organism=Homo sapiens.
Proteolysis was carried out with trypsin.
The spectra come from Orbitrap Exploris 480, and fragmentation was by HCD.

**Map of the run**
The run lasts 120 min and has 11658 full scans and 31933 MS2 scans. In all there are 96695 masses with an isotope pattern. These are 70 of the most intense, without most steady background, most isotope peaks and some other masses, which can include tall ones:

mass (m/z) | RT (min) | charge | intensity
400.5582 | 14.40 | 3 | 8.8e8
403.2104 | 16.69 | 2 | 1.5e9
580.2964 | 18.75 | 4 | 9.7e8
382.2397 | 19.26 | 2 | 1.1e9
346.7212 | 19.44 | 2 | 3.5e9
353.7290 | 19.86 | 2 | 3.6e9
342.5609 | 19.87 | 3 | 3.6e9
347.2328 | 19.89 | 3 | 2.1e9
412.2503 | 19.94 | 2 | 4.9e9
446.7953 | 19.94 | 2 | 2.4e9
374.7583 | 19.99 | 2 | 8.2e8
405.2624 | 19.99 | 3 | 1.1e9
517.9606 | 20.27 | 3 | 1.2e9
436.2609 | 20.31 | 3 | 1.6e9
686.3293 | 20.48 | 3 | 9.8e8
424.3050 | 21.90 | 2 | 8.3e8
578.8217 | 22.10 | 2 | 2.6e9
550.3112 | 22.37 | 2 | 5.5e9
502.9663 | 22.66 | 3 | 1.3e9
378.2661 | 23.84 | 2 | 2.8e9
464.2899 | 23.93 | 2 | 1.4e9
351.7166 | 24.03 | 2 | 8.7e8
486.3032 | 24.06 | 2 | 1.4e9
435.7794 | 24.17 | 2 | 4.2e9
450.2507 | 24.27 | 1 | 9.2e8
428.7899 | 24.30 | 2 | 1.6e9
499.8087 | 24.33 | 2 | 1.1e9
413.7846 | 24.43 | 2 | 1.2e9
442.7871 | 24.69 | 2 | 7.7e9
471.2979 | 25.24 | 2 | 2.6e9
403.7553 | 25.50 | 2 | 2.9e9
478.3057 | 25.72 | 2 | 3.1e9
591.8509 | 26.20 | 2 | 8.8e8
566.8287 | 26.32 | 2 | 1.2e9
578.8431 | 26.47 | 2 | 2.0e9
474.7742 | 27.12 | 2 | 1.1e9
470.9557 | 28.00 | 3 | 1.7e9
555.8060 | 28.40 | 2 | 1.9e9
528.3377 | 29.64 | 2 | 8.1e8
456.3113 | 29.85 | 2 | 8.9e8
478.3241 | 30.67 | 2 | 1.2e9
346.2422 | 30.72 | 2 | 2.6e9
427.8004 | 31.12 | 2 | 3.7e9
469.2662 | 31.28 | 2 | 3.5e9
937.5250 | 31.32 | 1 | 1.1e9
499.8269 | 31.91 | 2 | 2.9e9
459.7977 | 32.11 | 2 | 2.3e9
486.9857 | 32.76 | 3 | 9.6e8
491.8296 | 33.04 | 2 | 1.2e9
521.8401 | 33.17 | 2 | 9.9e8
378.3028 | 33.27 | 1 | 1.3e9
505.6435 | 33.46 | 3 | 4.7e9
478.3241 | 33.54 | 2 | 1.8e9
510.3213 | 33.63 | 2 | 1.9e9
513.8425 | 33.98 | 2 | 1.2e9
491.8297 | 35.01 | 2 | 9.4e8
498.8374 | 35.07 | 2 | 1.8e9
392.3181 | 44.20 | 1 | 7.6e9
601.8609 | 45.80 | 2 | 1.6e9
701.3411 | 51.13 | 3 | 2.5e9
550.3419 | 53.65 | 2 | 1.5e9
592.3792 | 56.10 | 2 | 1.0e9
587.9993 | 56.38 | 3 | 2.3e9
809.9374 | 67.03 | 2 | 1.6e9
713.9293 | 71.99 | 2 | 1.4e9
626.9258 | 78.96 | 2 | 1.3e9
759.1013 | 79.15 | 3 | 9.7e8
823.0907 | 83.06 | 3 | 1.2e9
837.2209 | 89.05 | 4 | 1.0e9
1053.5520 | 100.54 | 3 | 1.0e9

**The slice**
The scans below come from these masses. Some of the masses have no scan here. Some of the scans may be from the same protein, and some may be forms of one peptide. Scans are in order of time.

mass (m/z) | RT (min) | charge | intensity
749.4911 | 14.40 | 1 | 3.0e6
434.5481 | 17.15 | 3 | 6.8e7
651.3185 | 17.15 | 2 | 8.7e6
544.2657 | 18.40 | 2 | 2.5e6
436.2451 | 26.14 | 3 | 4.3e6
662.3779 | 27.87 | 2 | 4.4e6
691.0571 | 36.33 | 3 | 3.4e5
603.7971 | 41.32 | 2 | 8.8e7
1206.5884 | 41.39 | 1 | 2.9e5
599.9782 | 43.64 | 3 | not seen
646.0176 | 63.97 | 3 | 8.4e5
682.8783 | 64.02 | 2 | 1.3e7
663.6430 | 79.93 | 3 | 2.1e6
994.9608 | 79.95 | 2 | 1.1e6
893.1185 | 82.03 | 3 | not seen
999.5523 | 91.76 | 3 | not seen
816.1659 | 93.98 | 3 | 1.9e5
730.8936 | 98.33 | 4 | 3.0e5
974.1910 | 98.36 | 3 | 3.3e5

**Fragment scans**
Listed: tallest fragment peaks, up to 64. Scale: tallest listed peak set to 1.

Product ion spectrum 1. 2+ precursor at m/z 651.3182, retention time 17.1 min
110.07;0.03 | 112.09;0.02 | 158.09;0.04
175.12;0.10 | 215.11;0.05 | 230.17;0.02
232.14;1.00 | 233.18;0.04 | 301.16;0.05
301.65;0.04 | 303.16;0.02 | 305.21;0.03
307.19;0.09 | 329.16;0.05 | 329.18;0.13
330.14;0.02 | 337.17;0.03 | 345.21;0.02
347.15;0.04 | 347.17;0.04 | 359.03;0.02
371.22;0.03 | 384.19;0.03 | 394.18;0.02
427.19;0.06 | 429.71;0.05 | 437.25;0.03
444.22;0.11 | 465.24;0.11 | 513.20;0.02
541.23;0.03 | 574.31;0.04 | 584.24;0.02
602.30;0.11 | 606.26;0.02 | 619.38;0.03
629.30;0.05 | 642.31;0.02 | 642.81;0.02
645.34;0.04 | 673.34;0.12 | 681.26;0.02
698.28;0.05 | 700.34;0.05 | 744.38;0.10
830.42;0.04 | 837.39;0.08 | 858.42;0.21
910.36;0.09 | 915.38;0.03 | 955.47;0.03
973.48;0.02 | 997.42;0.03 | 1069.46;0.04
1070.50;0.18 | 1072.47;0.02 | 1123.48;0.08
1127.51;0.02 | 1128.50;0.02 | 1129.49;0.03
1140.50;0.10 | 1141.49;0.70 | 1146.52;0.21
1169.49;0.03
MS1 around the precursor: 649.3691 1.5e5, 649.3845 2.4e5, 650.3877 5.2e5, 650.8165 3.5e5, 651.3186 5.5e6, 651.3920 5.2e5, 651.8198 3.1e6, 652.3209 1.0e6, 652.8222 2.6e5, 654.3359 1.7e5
What it could be:
1) (tmtpro)-C(cam)HAANPN(deam)GR (confident)
Annotation: imm(H) (110.07), imm(R-NH3) (112.09), y1-NH3 (158.09), y1 (175.12), y2-NH3 (215.11), y2 (232.14), whole tag (305.21), y3-H2O (329.16), y3-NH3 (330.14), y3 (347.17), internal HAAN (394.18), y4-NH3 (427.19), b5++ (429.71), a1 (437.25), y4 (444.22), b1 (465.24), y5-NH3 (541.23), a2 (574.31), b2 (602.30), y6 (629.30), precursor-H2O++ (642.31), precursor-NH3++ (642.81), a3 (645.34), b3 (673.34), y7 (700.34), b4 (744.38), a5 (830.42), y8 (837.39), b5 (858.42), b6 (955.47), b7 (1070.50), b8 (1127.51)

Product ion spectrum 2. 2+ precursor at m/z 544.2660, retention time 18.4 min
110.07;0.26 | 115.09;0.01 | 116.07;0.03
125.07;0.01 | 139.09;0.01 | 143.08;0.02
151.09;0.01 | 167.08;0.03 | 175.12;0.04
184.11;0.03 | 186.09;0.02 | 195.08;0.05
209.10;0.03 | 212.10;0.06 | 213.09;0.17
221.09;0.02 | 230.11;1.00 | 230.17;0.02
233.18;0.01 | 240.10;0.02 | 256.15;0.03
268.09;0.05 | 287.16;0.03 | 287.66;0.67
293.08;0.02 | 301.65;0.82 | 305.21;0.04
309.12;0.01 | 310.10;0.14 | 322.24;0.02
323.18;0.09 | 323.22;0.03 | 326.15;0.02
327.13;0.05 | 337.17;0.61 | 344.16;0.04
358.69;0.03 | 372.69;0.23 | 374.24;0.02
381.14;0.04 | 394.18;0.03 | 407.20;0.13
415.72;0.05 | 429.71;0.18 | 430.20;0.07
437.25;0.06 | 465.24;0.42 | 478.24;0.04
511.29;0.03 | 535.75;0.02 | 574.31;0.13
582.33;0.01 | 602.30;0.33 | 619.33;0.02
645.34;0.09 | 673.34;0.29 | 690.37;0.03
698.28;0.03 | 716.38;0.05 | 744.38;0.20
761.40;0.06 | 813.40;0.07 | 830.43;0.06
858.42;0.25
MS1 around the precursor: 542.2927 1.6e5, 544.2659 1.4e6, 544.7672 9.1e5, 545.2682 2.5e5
Relative to scan 1, this peptide measures about 214.10 Da lighter. Shared peaks include scan 1's b1, b2, b3, b4, b5 and b5++. Shifted by that mass: that scan's y4 to 230.11 (y2 here).
What it could be:
1) (tmtpro)-C(cam)HAANPN (confident)
Annotation: imm(H) (110.07), internal AA-CO (115.09), internal AA (143.08), internal AN (186.09), internal HA (209.10), y2-H2O (212.10), y2-NH3 (213.09), y2 (230.11), whole tag (305.21), y3-H2O (326.15), y3-NH3 (327.13), y3 (344.16), b4++ (372.69), internal HAAN (394.18), b5++ (429.71), a1 (437.25), b1 (465.24), b6++ (478.24), precursor-NH3++ (535.75), a2 (574.31), b2 (602.30), a3 (645.34), b3 (673.34), a4 (716.38), b4 (744.38), a5 (830.43), b5 (858.42)

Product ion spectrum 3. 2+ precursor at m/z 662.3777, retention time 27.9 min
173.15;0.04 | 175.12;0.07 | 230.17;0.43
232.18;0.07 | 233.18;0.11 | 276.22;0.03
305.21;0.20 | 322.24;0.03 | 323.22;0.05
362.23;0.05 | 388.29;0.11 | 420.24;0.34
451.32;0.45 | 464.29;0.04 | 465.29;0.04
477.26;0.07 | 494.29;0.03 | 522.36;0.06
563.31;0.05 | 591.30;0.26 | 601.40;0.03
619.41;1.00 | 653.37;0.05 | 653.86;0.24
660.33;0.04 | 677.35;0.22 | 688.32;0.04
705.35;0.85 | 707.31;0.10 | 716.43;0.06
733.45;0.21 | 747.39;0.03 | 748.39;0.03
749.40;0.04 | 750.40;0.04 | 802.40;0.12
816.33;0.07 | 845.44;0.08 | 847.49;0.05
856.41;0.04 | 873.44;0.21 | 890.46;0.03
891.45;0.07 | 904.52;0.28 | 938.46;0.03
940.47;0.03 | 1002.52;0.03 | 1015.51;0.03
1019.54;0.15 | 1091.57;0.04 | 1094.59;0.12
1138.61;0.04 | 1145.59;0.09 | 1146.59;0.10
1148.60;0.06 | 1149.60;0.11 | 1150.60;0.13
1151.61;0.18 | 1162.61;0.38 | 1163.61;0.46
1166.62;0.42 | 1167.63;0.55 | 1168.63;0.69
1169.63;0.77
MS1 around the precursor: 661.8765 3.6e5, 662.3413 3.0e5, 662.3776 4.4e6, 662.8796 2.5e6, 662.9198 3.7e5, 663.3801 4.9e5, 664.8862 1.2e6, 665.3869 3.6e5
What it could be:
1) (tmtpro)-DGNNPAK(tmtpro) (confident)
Annotation: whole tag (305.21), b1 (420.24), y1 (451.32), b2 (477.26), y2 (522.36), a3 (563.31), b3 (591.30), y3-H2O (601.40), y3 (619.41), precursor-H2O++ (653.37), precursor-NH3++ (653.86), a4 (677.35), b4-NH3 (688.32), b4 (705.35), y4-NH3 (716.43), y4 (733.45), b5 (802.40), a6 (845.44), y5 (847.49), b6-NH3 (856.41), b6 (873.44), y6 (904.52)

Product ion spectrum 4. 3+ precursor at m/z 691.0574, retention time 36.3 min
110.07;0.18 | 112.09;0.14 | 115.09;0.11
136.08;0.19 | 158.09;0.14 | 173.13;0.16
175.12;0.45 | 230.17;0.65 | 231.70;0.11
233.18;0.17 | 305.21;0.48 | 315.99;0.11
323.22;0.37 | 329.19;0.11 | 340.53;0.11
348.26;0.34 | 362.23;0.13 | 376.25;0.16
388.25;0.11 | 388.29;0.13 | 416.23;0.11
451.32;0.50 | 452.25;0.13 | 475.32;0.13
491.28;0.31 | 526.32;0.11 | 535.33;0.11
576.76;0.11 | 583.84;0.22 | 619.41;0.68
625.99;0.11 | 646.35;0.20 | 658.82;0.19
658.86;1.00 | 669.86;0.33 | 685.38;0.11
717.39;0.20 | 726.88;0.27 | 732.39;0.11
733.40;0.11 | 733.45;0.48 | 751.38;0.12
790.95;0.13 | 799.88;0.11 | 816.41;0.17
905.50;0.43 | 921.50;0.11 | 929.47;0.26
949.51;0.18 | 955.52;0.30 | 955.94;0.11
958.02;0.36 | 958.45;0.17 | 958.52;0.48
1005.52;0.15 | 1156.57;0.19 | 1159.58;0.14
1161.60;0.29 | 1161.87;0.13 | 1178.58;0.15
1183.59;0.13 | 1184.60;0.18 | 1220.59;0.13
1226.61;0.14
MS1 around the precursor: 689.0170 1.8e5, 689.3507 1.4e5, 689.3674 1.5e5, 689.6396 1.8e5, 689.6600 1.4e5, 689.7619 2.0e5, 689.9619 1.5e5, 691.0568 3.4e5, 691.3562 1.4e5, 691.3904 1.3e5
Against scan 3, the neutral mass is about 747.41 Da heavier. The peaks in common include that scan's y1, y3 and y4.
What it could be:
1) (tmtpro)-ADAGK(tmtpro)DGN(deam)NPAK(tmtpro) (confident)
Annotation: whole tag (305.21), a1 (348.26), b1 (376.25), y1 (451.32), b2 (491.28), b5++ (526.32), b6++ (583.84), y3 (619.41), b8++ (669.86), precursor-NH3+++ (685.38), b9++ (726.88), y4 (733.45), y10++ (790.95), y6 (905.50)

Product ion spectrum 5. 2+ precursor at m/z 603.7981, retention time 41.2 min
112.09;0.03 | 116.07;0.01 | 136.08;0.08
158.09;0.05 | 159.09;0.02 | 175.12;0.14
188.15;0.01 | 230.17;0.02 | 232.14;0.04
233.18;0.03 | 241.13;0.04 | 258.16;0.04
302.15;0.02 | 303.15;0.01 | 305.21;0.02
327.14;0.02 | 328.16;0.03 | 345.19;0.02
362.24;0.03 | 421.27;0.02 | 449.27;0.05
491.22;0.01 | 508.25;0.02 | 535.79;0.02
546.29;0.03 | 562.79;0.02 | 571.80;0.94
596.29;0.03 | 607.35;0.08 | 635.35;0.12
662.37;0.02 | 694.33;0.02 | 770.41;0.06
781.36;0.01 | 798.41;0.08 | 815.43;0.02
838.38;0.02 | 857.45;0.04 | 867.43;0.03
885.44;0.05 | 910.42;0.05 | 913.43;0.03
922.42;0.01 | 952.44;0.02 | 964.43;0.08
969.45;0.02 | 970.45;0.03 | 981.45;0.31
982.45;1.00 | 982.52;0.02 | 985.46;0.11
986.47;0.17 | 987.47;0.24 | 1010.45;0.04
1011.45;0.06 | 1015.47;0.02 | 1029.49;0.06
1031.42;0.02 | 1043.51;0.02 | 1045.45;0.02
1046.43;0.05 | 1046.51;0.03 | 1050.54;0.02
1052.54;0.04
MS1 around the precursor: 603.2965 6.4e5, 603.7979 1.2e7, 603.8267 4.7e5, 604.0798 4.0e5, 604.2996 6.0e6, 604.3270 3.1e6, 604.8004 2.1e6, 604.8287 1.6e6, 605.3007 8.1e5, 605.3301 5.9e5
What it could be:
1) (tmtpro)-GSWYSM(ox)R (confident)
Annotation: imm(R-NH3) (112.09), imm(Y) (136.08), y1-NH3 (158.09), imm(W) (159.09), y1 (175.12), y2-CH4SO (258.16), whole tag (305.21), y3-CH4SO (345.19), b1 (362.24), a2 (421.27), b2 (449.27), y4-CH4SO (508.25), precursor-CH4SO++ (571.80), a3 (607.35), b3 (635.35), y5-CH4SO (694.33), a4 (770.41), y6-CH4SO (781.36), b4 (798.41), a5 (857.45), b5-H2O (867.43), b5 (885.44)

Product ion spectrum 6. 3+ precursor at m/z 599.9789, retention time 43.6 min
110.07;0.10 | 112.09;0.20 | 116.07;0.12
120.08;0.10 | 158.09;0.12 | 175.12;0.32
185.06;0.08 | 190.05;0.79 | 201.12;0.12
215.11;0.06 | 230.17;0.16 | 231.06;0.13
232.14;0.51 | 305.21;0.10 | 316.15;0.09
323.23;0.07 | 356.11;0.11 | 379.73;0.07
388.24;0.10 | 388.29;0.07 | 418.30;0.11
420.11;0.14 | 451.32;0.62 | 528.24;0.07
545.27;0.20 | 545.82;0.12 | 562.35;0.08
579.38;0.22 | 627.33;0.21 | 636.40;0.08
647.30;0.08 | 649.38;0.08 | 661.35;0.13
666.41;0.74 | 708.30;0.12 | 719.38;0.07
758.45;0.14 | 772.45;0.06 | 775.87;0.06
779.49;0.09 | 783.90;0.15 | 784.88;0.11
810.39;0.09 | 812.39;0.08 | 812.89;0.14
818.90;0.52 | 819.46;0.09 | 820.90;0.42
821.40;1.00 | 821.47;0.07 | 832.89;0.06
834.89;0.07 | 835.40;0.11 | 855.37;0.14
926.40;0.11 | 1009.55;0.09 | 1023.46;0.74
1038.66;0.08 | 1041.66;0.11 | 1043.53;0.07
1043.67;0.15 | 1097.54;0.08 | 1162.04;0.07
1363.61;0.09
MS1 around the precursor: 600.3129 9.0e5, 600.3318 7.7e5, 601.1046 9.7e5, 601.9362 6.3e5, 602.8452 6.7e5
What it could be:
1) (tmtpro)-LSNRPAFM(diox)PSEGR (fairly confident)
Annotation: imm(R-NH3) (112.09), imm(F) (120.08), y1-NH3 (158.09), y1 (175.12), y2-NH3 (215.11), y2 (232.14), whole tag (305.21), b4-NH3++ (379.73), b4++ (388.24), b1 (418.30), y5-NH3 (528.24), y5 (545.27), b7++ (545.82), b8++ (627.33), y11++ (647.30), y6 (708.30), b10++ (719.38), b4-NH3 (758.45), b11++ (783.90), y7 (855.37), y8 (926.40), y9 (1023.46), y12-NH3 (1363.61)

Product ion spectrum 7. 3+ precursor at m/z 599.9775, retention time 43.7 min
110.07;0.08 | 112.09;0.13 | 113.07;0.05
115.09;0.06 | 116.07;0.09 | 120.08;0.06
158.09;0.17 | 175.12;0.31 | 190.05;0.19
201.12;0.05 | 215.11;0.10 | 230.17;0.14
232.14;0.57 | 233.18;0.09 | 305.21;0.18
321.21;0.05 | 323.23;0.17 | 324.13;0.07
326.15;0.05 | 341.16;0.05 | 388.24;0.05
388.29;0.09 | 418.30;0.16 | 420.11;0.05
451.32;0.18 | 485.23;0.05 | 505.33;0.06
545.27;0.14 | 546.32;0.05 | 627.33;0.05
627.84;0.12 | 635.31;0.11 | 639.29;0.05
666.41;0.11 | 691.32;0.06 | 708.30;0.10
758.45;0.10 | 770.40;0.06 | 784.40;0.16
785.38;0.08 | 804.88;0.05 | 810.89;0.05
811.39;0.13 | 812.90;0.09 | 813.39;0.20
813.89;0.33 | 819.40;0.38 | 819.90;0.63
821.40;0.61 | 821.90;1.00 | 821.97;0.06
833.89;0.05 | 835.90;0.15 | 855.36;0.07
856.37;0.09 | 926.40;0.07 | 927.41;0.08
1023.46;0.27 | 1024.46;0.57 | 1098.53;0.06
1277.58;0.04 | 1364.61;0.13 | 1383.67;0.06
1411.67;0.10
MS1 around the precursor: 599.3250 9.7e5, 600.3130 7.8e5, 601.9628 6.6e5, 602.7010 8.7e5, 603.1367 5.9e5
Same precursor as scan 6 and at about the same time. Recurring here: scan 6's b8++, y1, y2, y5, y6, y7, y8 and y9.
What it could be:
1) (tmtpro)-LSNRPAFM(diox)PSEGR (fairly confident)
Annotation: imm(R-NH3) (112.09), imm(F) (120.08), y1-NH3 (158.09), y1 (175.12), y2-NH3 (215.11), y2 (232.14), whole tag (305.21), b4++ (388.24), b1 (418.30), b2 (505.33), y5 (545.27), b8++ (627.33), y6 (708.30), b4-NH3 (758.45), y7 (855.36), y8 (926.40), y8 M+1 (927.41), y9 (1023.46)

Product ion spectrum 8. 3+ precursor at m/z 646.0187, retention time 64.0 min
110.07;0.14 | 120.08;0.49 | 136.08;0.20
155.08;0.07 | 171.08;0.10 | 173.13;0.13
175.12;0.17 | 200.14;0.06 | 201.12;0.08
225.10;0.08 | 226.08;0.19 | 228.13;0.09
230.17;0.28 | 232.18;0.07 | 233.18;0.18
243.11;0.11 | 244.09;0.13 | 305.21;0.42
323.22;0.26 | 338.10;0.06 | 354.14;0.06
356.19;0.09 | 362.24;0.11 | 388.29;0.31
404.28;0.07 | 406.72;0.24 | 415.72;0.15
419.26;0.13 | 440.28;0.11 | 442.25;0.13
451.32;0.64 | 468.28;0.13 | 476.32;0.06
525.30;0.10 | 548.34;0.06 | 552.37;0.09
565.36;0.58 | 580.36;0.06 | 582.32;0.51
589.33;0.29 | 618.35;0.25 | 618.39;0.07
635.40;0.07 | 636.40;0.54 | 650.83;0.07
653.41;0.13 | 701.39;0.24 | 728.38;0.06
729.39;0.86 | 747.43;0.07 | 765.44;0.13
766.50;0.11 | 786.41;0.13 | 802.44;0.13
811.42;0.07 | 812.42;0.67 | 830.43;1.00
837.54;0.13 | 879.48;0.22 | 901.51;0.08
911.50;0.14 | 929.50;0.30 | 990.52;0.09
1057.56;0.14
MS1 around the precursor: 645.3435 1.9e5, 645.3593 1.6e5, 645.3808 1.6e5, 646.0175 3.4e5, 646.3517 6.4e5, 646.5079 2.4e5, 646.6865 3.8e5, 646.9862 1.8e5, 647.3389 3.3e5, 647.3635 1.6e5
What it could be:
1) (tmtpro)-YGGFTVQNEANK(tmtpro) (confident)
Annotation: imm(F) (120.08), imm(Y) (136.08), internal TV-CO (173.13), internal VQ-CO (200.14), internal TV (201.12), internal NE-H2O (226.08), internal VQ (228.13), internal QN (243.11), internal NE (244.09), whole tag (305.21), a1 (440.28), y1 (451.32), b1 (468.28), b2 (525.30), y2-NH3 (548.34), y2 (565.36), b3 (582.32), y3-H2O (618.39), y3 (636.40), a4 (701.39), b4 (729.39), y4-H2O (747.43), y4 (765.44), a5 (802.44), b5-H2O (812.42), b5 (830.43), y5 (879.48), a6 (901.51), b6-H2O (911.50), b6 (929.50), y6-NH3 (990.52), b7 (1057.56)

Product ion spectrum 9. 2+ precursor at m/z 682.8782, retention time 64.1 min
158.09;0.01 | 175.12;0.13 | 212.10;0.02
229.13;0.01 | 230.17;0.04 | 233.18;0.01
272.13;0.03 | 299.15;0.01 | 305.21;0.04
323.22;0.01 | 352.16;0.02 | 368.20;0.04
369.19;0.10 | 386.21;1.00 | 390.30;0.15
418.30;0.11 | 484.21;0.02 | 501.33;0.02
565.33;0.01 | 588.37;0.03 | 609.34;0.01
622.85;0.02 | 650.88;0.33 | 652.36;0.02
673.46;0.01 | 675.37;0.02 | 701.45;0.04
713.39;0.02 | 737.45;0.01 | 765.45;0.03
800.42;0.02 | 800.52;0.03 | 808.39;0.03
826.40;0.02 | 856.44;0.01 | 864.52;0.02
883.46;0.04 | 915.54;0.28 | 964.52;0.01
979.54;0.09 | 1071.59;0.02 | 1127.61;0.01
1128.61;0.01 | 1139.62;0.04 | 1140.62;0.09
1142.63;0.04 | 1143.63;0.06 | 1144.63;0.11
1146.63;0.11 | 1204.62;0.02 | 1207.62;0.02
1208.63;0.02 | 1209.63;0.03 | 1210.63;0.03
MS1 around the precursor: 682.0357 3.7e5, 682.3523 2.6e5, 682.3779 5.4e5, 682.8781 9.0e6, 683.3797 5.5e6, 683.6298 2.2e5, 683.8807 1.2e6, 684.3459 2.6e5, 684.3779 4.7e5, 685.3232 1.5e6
What it could be:
1) (tmtpro)-IM(ox)SIVDPNR (confident)
Annotation: y1-NH3 (158.09), y1 (175.12), internal PN (212.10), y2-NH3 (272.13), whole tag (305.21), y3-H2O (368.20), y3-NH3 (369.19), y3 (386.21), a1 (390.30), b1 (418.30), y4-NH3 (484.21), b2-CH4SO (501.33), b2 (565.33), b3-CH4SO (588.37), precursor-CH4SO++ (650.88), b3 (652.36), b4-CH4SO (701.45), y6 (713.39), a4 (737.45), b4 (765.45), y7 (800.42), b5-CH4SO (800.52), b5 (864.52), y8-CH4SO (883.46), b6-CH4SO (915.54), b6 (979.54)

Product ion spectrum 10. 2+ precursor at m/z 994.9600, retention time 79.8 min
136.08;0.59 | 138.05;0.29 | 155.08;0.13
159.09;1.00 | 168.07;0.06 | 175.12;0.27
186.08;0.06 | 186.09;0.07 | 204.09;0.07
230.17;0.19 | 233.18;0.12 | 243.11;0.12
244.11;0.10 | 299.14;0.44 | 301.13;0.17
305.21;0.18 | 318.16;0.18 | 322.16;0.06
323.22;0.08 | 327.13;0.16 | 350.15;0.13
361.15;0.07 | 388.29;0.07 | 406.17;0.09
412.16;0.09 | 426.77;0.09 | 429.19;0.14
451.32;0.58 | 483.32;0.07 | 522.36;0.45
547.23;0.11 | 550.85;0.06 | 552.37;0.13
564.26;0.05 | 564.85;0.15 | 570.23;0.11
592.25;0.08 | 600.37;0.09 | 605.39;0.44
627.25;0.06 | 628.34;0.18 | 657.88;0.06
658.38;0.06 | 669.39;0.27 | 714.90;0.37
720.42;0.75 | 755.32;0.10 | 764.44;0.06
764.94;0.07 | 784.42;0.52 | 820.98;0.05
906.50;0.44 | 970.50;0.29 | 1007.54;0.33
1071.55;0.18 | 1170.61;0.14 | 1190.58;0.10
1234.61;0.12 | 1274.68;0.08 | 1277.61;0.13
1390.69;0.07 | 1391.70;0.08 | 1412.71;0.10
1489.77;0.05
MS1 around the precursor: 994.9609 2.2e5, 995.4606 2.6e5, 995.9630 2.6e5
What it could be:
1) YYWGGQYTWDM(ox)AK(tmtpro) (confident)
Annotation: imm(Y) (136.08), imm(W) (159.09), internal GQ (186.09), internal GGQ (243.11), internal WG (244.11), a2 (299.14), internal WGG (301.13), whole tag (305.21), internal YW-CO (322.16), b2 (327.13), internal YW (350.15), internal GGQY (406.17), internal WGGQ (429.19), y1 (451.32), y2 (522.36), b4 (570.23), y3-CH4SO (605.39), b5 (627.25), y3 (669.39), y4-CH4SO (720.42), b6 (755.32), y4 (784.42), y5-CH4SO (906.50), y5 (970.50), y6-CH4SO (1007.54), y6 (1071.55), y7-CH4SO (1170.61), y7 (1234.61), y10-CH4SO (1412.71)

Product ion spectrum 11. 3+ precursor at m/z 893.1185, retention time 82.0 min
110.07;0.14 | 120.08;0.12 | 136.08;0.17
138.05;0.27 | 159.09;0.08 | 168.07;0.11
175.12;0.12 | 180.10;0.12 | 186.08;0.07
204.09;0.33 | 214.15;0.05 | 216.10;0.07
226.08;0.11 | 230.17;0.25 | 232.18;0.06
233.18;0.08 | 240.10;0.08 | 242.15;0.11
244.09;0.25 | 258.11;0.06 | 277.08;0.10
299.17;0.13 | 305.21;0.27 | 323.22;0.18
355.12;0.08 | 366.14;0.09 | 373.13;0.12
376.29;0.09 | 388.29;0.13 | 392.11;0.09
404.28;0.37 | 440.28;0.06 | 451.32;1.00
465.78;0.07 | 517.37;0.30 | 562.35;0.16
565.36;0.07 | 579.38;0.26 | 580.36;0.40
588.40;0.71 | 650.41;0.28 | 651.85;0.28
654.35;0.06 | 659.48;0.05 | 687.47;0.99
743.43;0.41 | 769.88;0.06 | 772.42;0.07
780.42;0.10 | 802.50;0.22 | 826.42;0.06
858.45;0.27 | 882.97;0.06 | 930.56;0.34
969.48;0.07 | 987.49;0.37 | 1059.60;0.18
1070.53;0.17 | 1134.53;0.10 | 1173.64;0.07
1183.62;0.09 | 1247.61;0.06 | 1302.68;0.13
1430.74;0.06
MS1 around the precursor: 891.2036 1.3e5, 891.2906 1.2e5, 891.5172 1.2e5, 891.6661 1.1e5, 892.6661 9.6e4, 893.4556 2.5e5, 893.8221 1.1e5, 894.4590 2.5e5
What it could be:
1) (tmtpro)-VLAVN(deam)QENEQLM(ox)EDYEK(tmtpro) (confident)
Annotation: imm(Y) (136.08), internal QL-CO (214.15), internal N(deam)Q-CO (216.10), internal QE-H2O (240.10), internal QL (242.15), internal N(deam)Q (244.09), internal QE (258.11), internal M(ox)E (277.08), whole tag (305.21), internal N(deam)QE-H2O (355.12), internal N(deam)QE (373.13), a1 (376.29), internal M(ox)ED (392.11), b1 (404.28), y1 (451.32), b2 (517.37), y2-H2O (562.35), y2 (580.36), b3 (588.40), a4 (659.48), b4 (687.47), y3 (743.43), b5 (802.50), y4 (858.45), b6 (930.56), y5-H2O (969.48), y5 (987.49), b7 (1059.60), y6-CH4SO (1070.53), y6 (1134.53), b8 (1173.64), y7-CH4SO (1183.62), y7 (1247.61), b9 (1302.68), b10 (1430.74)

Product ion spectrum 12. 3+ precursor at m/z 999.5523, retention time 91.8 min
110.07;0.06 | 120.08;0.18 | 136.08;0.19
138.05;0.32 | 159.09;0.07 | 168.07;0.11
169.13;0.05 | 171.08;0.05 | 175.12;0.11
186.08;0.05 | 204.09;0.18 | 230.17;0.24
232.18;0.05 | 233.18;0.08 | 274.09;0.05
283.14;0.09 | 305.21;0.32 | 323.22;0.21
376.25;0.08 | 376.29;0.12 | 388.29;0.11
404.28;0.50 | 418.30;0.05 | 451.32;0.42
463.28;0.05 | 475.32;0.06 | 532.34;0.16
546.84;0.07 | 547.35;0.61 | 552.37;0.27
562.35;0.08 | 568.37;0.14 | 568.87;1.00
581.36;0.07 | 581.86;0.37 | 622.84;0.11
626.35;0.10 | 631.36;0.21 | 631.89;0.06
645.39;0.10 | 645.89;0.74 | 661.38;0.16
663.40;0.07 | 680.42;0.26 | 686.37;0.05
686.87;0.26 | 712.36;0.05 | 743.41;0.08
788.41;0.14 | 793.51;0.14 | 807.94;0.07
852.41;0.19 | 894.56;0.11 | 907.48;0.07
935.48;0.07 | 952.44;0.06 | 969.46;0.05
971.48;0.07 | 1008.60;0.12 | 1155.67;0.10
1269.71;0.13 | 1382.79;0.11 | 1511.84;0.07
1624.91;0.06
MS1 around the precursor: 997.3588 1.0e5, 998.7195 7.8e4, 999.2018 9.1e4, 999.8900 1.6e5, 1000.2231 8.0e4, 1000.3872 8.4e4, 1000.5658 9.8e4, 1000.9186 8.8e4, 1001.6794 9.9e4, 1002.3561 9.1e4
What it could be:
1) (tmtpro)-VQEK(tmtpro)C(triox)QLEINFNTLQTK(tmtpro) (fairly confident)
Annotation: imm(F) (120.08), whole tag (305.21), a1 (376.29), b1 (404.28), y1 (451.32), b2 (532.34), b4++ (547.35), y2 (552.37), internal EK(tmtpro) (562.35), b5++ (622.84), y8-H2O++ (626.35), b3 (661.38), y3-NH3 (663.40), y3 (680.42), b6++ (686.87), internal K(tmtpro)C(triox)Q (712.36), b7++ (743.41), y4 (793.51), b8++ (807.94), y5 (894.56), y6 (1008.60), y7 (1155.67), y8 (1269.71), y9 (1382.79), y10 (1511.84), y11 (1624.91)

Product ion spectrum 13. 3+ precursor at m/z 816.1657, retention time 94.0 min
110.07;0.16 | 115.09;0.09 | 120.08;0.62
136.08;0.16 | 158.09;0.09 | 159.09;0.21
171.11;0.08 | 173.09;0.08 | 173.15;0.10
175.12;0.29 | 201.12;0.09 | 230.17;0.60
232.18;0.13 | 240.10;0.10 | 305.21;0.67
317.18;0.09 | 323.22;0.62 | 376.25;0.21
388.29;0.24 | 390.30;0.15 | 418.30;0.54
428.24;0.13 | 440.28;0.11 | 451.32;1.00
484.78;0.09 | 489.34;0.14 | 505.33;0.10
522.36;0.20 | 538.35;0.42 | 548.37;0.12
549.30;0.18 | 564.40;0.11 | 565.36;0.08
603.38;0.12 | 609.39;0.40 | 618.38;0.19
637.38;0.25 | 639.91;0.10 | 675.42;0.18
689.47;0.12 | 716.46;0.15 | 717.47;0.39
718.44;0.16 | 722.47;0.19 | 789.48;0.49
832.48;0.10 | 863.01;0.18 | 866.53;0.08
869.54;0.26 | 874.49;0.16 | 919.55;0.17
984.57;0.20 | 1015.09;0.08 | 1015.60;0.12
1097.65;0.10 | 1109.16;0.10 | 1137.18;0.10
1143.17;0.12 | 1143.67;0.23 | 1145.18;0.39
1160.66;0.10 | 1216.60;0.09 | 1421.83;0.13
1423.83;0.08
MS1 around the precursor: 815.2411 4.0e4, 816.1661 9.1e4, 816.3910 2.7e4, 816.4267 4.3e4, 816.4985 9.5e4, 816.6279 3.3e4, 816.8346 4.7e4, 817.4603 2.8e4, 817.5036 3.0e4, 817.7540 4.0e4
What it could be: unassigned

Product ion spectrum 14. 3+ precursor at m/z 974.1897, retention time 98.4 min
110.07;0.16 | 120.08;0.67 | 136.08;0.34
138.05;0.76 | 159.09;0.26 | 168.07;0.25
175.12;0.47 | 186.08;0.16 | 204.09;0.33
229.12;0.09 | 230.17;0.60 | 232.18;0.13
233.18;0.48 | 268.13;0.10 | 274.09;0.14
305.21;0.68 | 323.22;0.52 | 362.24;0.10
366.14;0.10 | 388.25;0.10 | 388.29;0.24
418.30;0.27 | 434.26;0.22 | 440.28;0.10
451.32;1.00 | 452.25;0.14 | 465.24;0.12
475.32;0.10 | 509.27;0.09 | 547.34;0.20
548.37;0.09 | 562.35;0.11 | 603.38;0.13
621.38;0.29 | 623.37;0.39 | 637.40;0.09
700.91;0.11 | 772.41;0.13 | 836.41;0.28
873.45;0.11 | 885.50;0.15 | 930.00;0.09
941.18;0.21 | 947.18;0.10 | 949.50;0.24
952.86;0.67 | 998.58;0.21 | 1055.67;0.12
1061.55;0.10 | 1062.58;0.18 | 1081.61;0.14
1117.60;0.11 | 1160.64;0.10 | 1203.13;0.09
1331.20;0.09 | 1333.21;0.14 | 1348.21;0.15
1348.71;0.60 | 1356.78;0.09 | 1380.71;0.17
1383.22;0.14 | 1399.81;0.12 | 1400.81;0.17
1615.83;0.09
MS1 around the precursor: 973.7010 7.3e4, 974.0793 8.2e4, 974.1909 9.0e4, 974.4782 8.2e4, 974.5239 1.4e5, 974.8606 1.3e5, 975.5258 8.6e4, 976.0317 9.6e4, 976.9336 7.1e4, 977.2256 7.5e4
What it could be:
1) (tmtpro)-M(ox)GPTELLIEMEDWK(tmtpro)GDK(tmtpro) (confident)
Annotation: imm(W) (159.09), whole tag (305.21), y1 (451.32), b1 (452.25), b2 (509.27), y5++ (621.38), y3 (623.37), y14+++ (772.41), b5 (836.41), y9++ (873.45), b6-CH4SO (885.50), y10++ (930.00), b6 (949.50), precursor-CH4SO+++ (952.86), b7-CH4SO (998.58), y4 (1055.67), b7 (1062.58), y6 (1356.78), b12-CH4SO (1615.83)

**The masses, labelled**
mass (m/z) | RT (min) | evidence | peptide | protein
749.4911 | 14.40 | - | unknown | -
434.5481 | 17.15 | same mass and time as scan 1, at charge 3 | (tmtpro)-C(cam)HAANPN(deam)GR | FGB
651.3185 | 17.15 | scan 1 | (tmtpro)-C(cam)HAANPN(deam)GR | FGB
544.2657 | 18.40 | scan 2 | (tmtpro)-C(cam)HAANPN | FGB
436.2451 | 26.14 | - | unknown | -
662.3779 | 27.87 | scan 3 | (tmtpro)-DGNNPAK(tmtpro) | HMGN4
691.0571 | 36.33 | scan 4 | (tmtpro)-ADAGK(tmtpro)DGN(deam)NPAK(tmtpro) | HMGN4
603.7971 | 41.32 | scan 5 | (tmtpro)-GSWYSM(ox)R | FGB
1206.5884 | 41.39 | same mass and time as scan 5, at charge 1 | (tmtpro)-GSWYSM(ox)R | FGB
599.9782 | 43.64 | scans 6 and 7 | (tmtpro)-LSNRPAFM(diox)PSEGR | ACTN1
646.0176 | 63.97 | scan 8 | (tmtpro)-YGGFTVQNEANK(tmtpro) | FGB
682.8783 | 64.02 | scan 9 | (tmtpro)-IM(ox)SIVDPNR | ACTN1
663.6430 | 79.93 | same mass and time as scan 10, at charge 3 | YYWGGQYTWDM(ox)AK(tmtpro) | FGB
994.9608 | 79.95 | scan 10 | YYWGGQYTWDM(ox)AK(tmtpro) | FGB
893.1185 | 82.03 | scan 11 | (tmtpro)-VLAVN(deam)QENEQLM(ox)EDYEK(tmtpro) | ACTN1
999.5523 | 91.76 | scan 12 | (tmtpro)-VQEK(tmtpro)C(triox)QLEINFNTLQTK(tmtpro) | ACTN1 (or a close relative)
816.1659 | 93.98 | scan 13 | unknown | -
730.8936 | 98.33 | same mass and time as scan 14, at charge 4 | (tmtpro)-M(ox)GPTELLIEMEDWK(tmtpro)GDK(tmtpro) | FGB
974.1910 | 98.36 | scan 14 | (tmtpro)-M(ox)GPTELLIEMEDWK(tmtpro)GDK(tmtpro) | FGB

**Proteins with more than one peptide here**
- Scans 1, 2, 5, 8, 10 and 14: 6 peptides of Fibrinogen beta chain (FGB, P02675). These scans cover residues 335-351, 356-367, 437-458 and 472-478 of its 491 residues.
- Scans 3 and 4: 2 peptides of High mobility group nucleosome-binding domain-containing protein 4 (HMGN4, O00479). These scans cover residues 60-71 of its 90 residues.
- Scans 6, 7, 9, 11 and 12: 4 peptides of Alpha-actinin-1 (ACTN1, P12814). These scans cover residues 265-281, 328-344, 347-359 and 795-803 of its 892 residues. 1 of the peptides could also come from a close relative.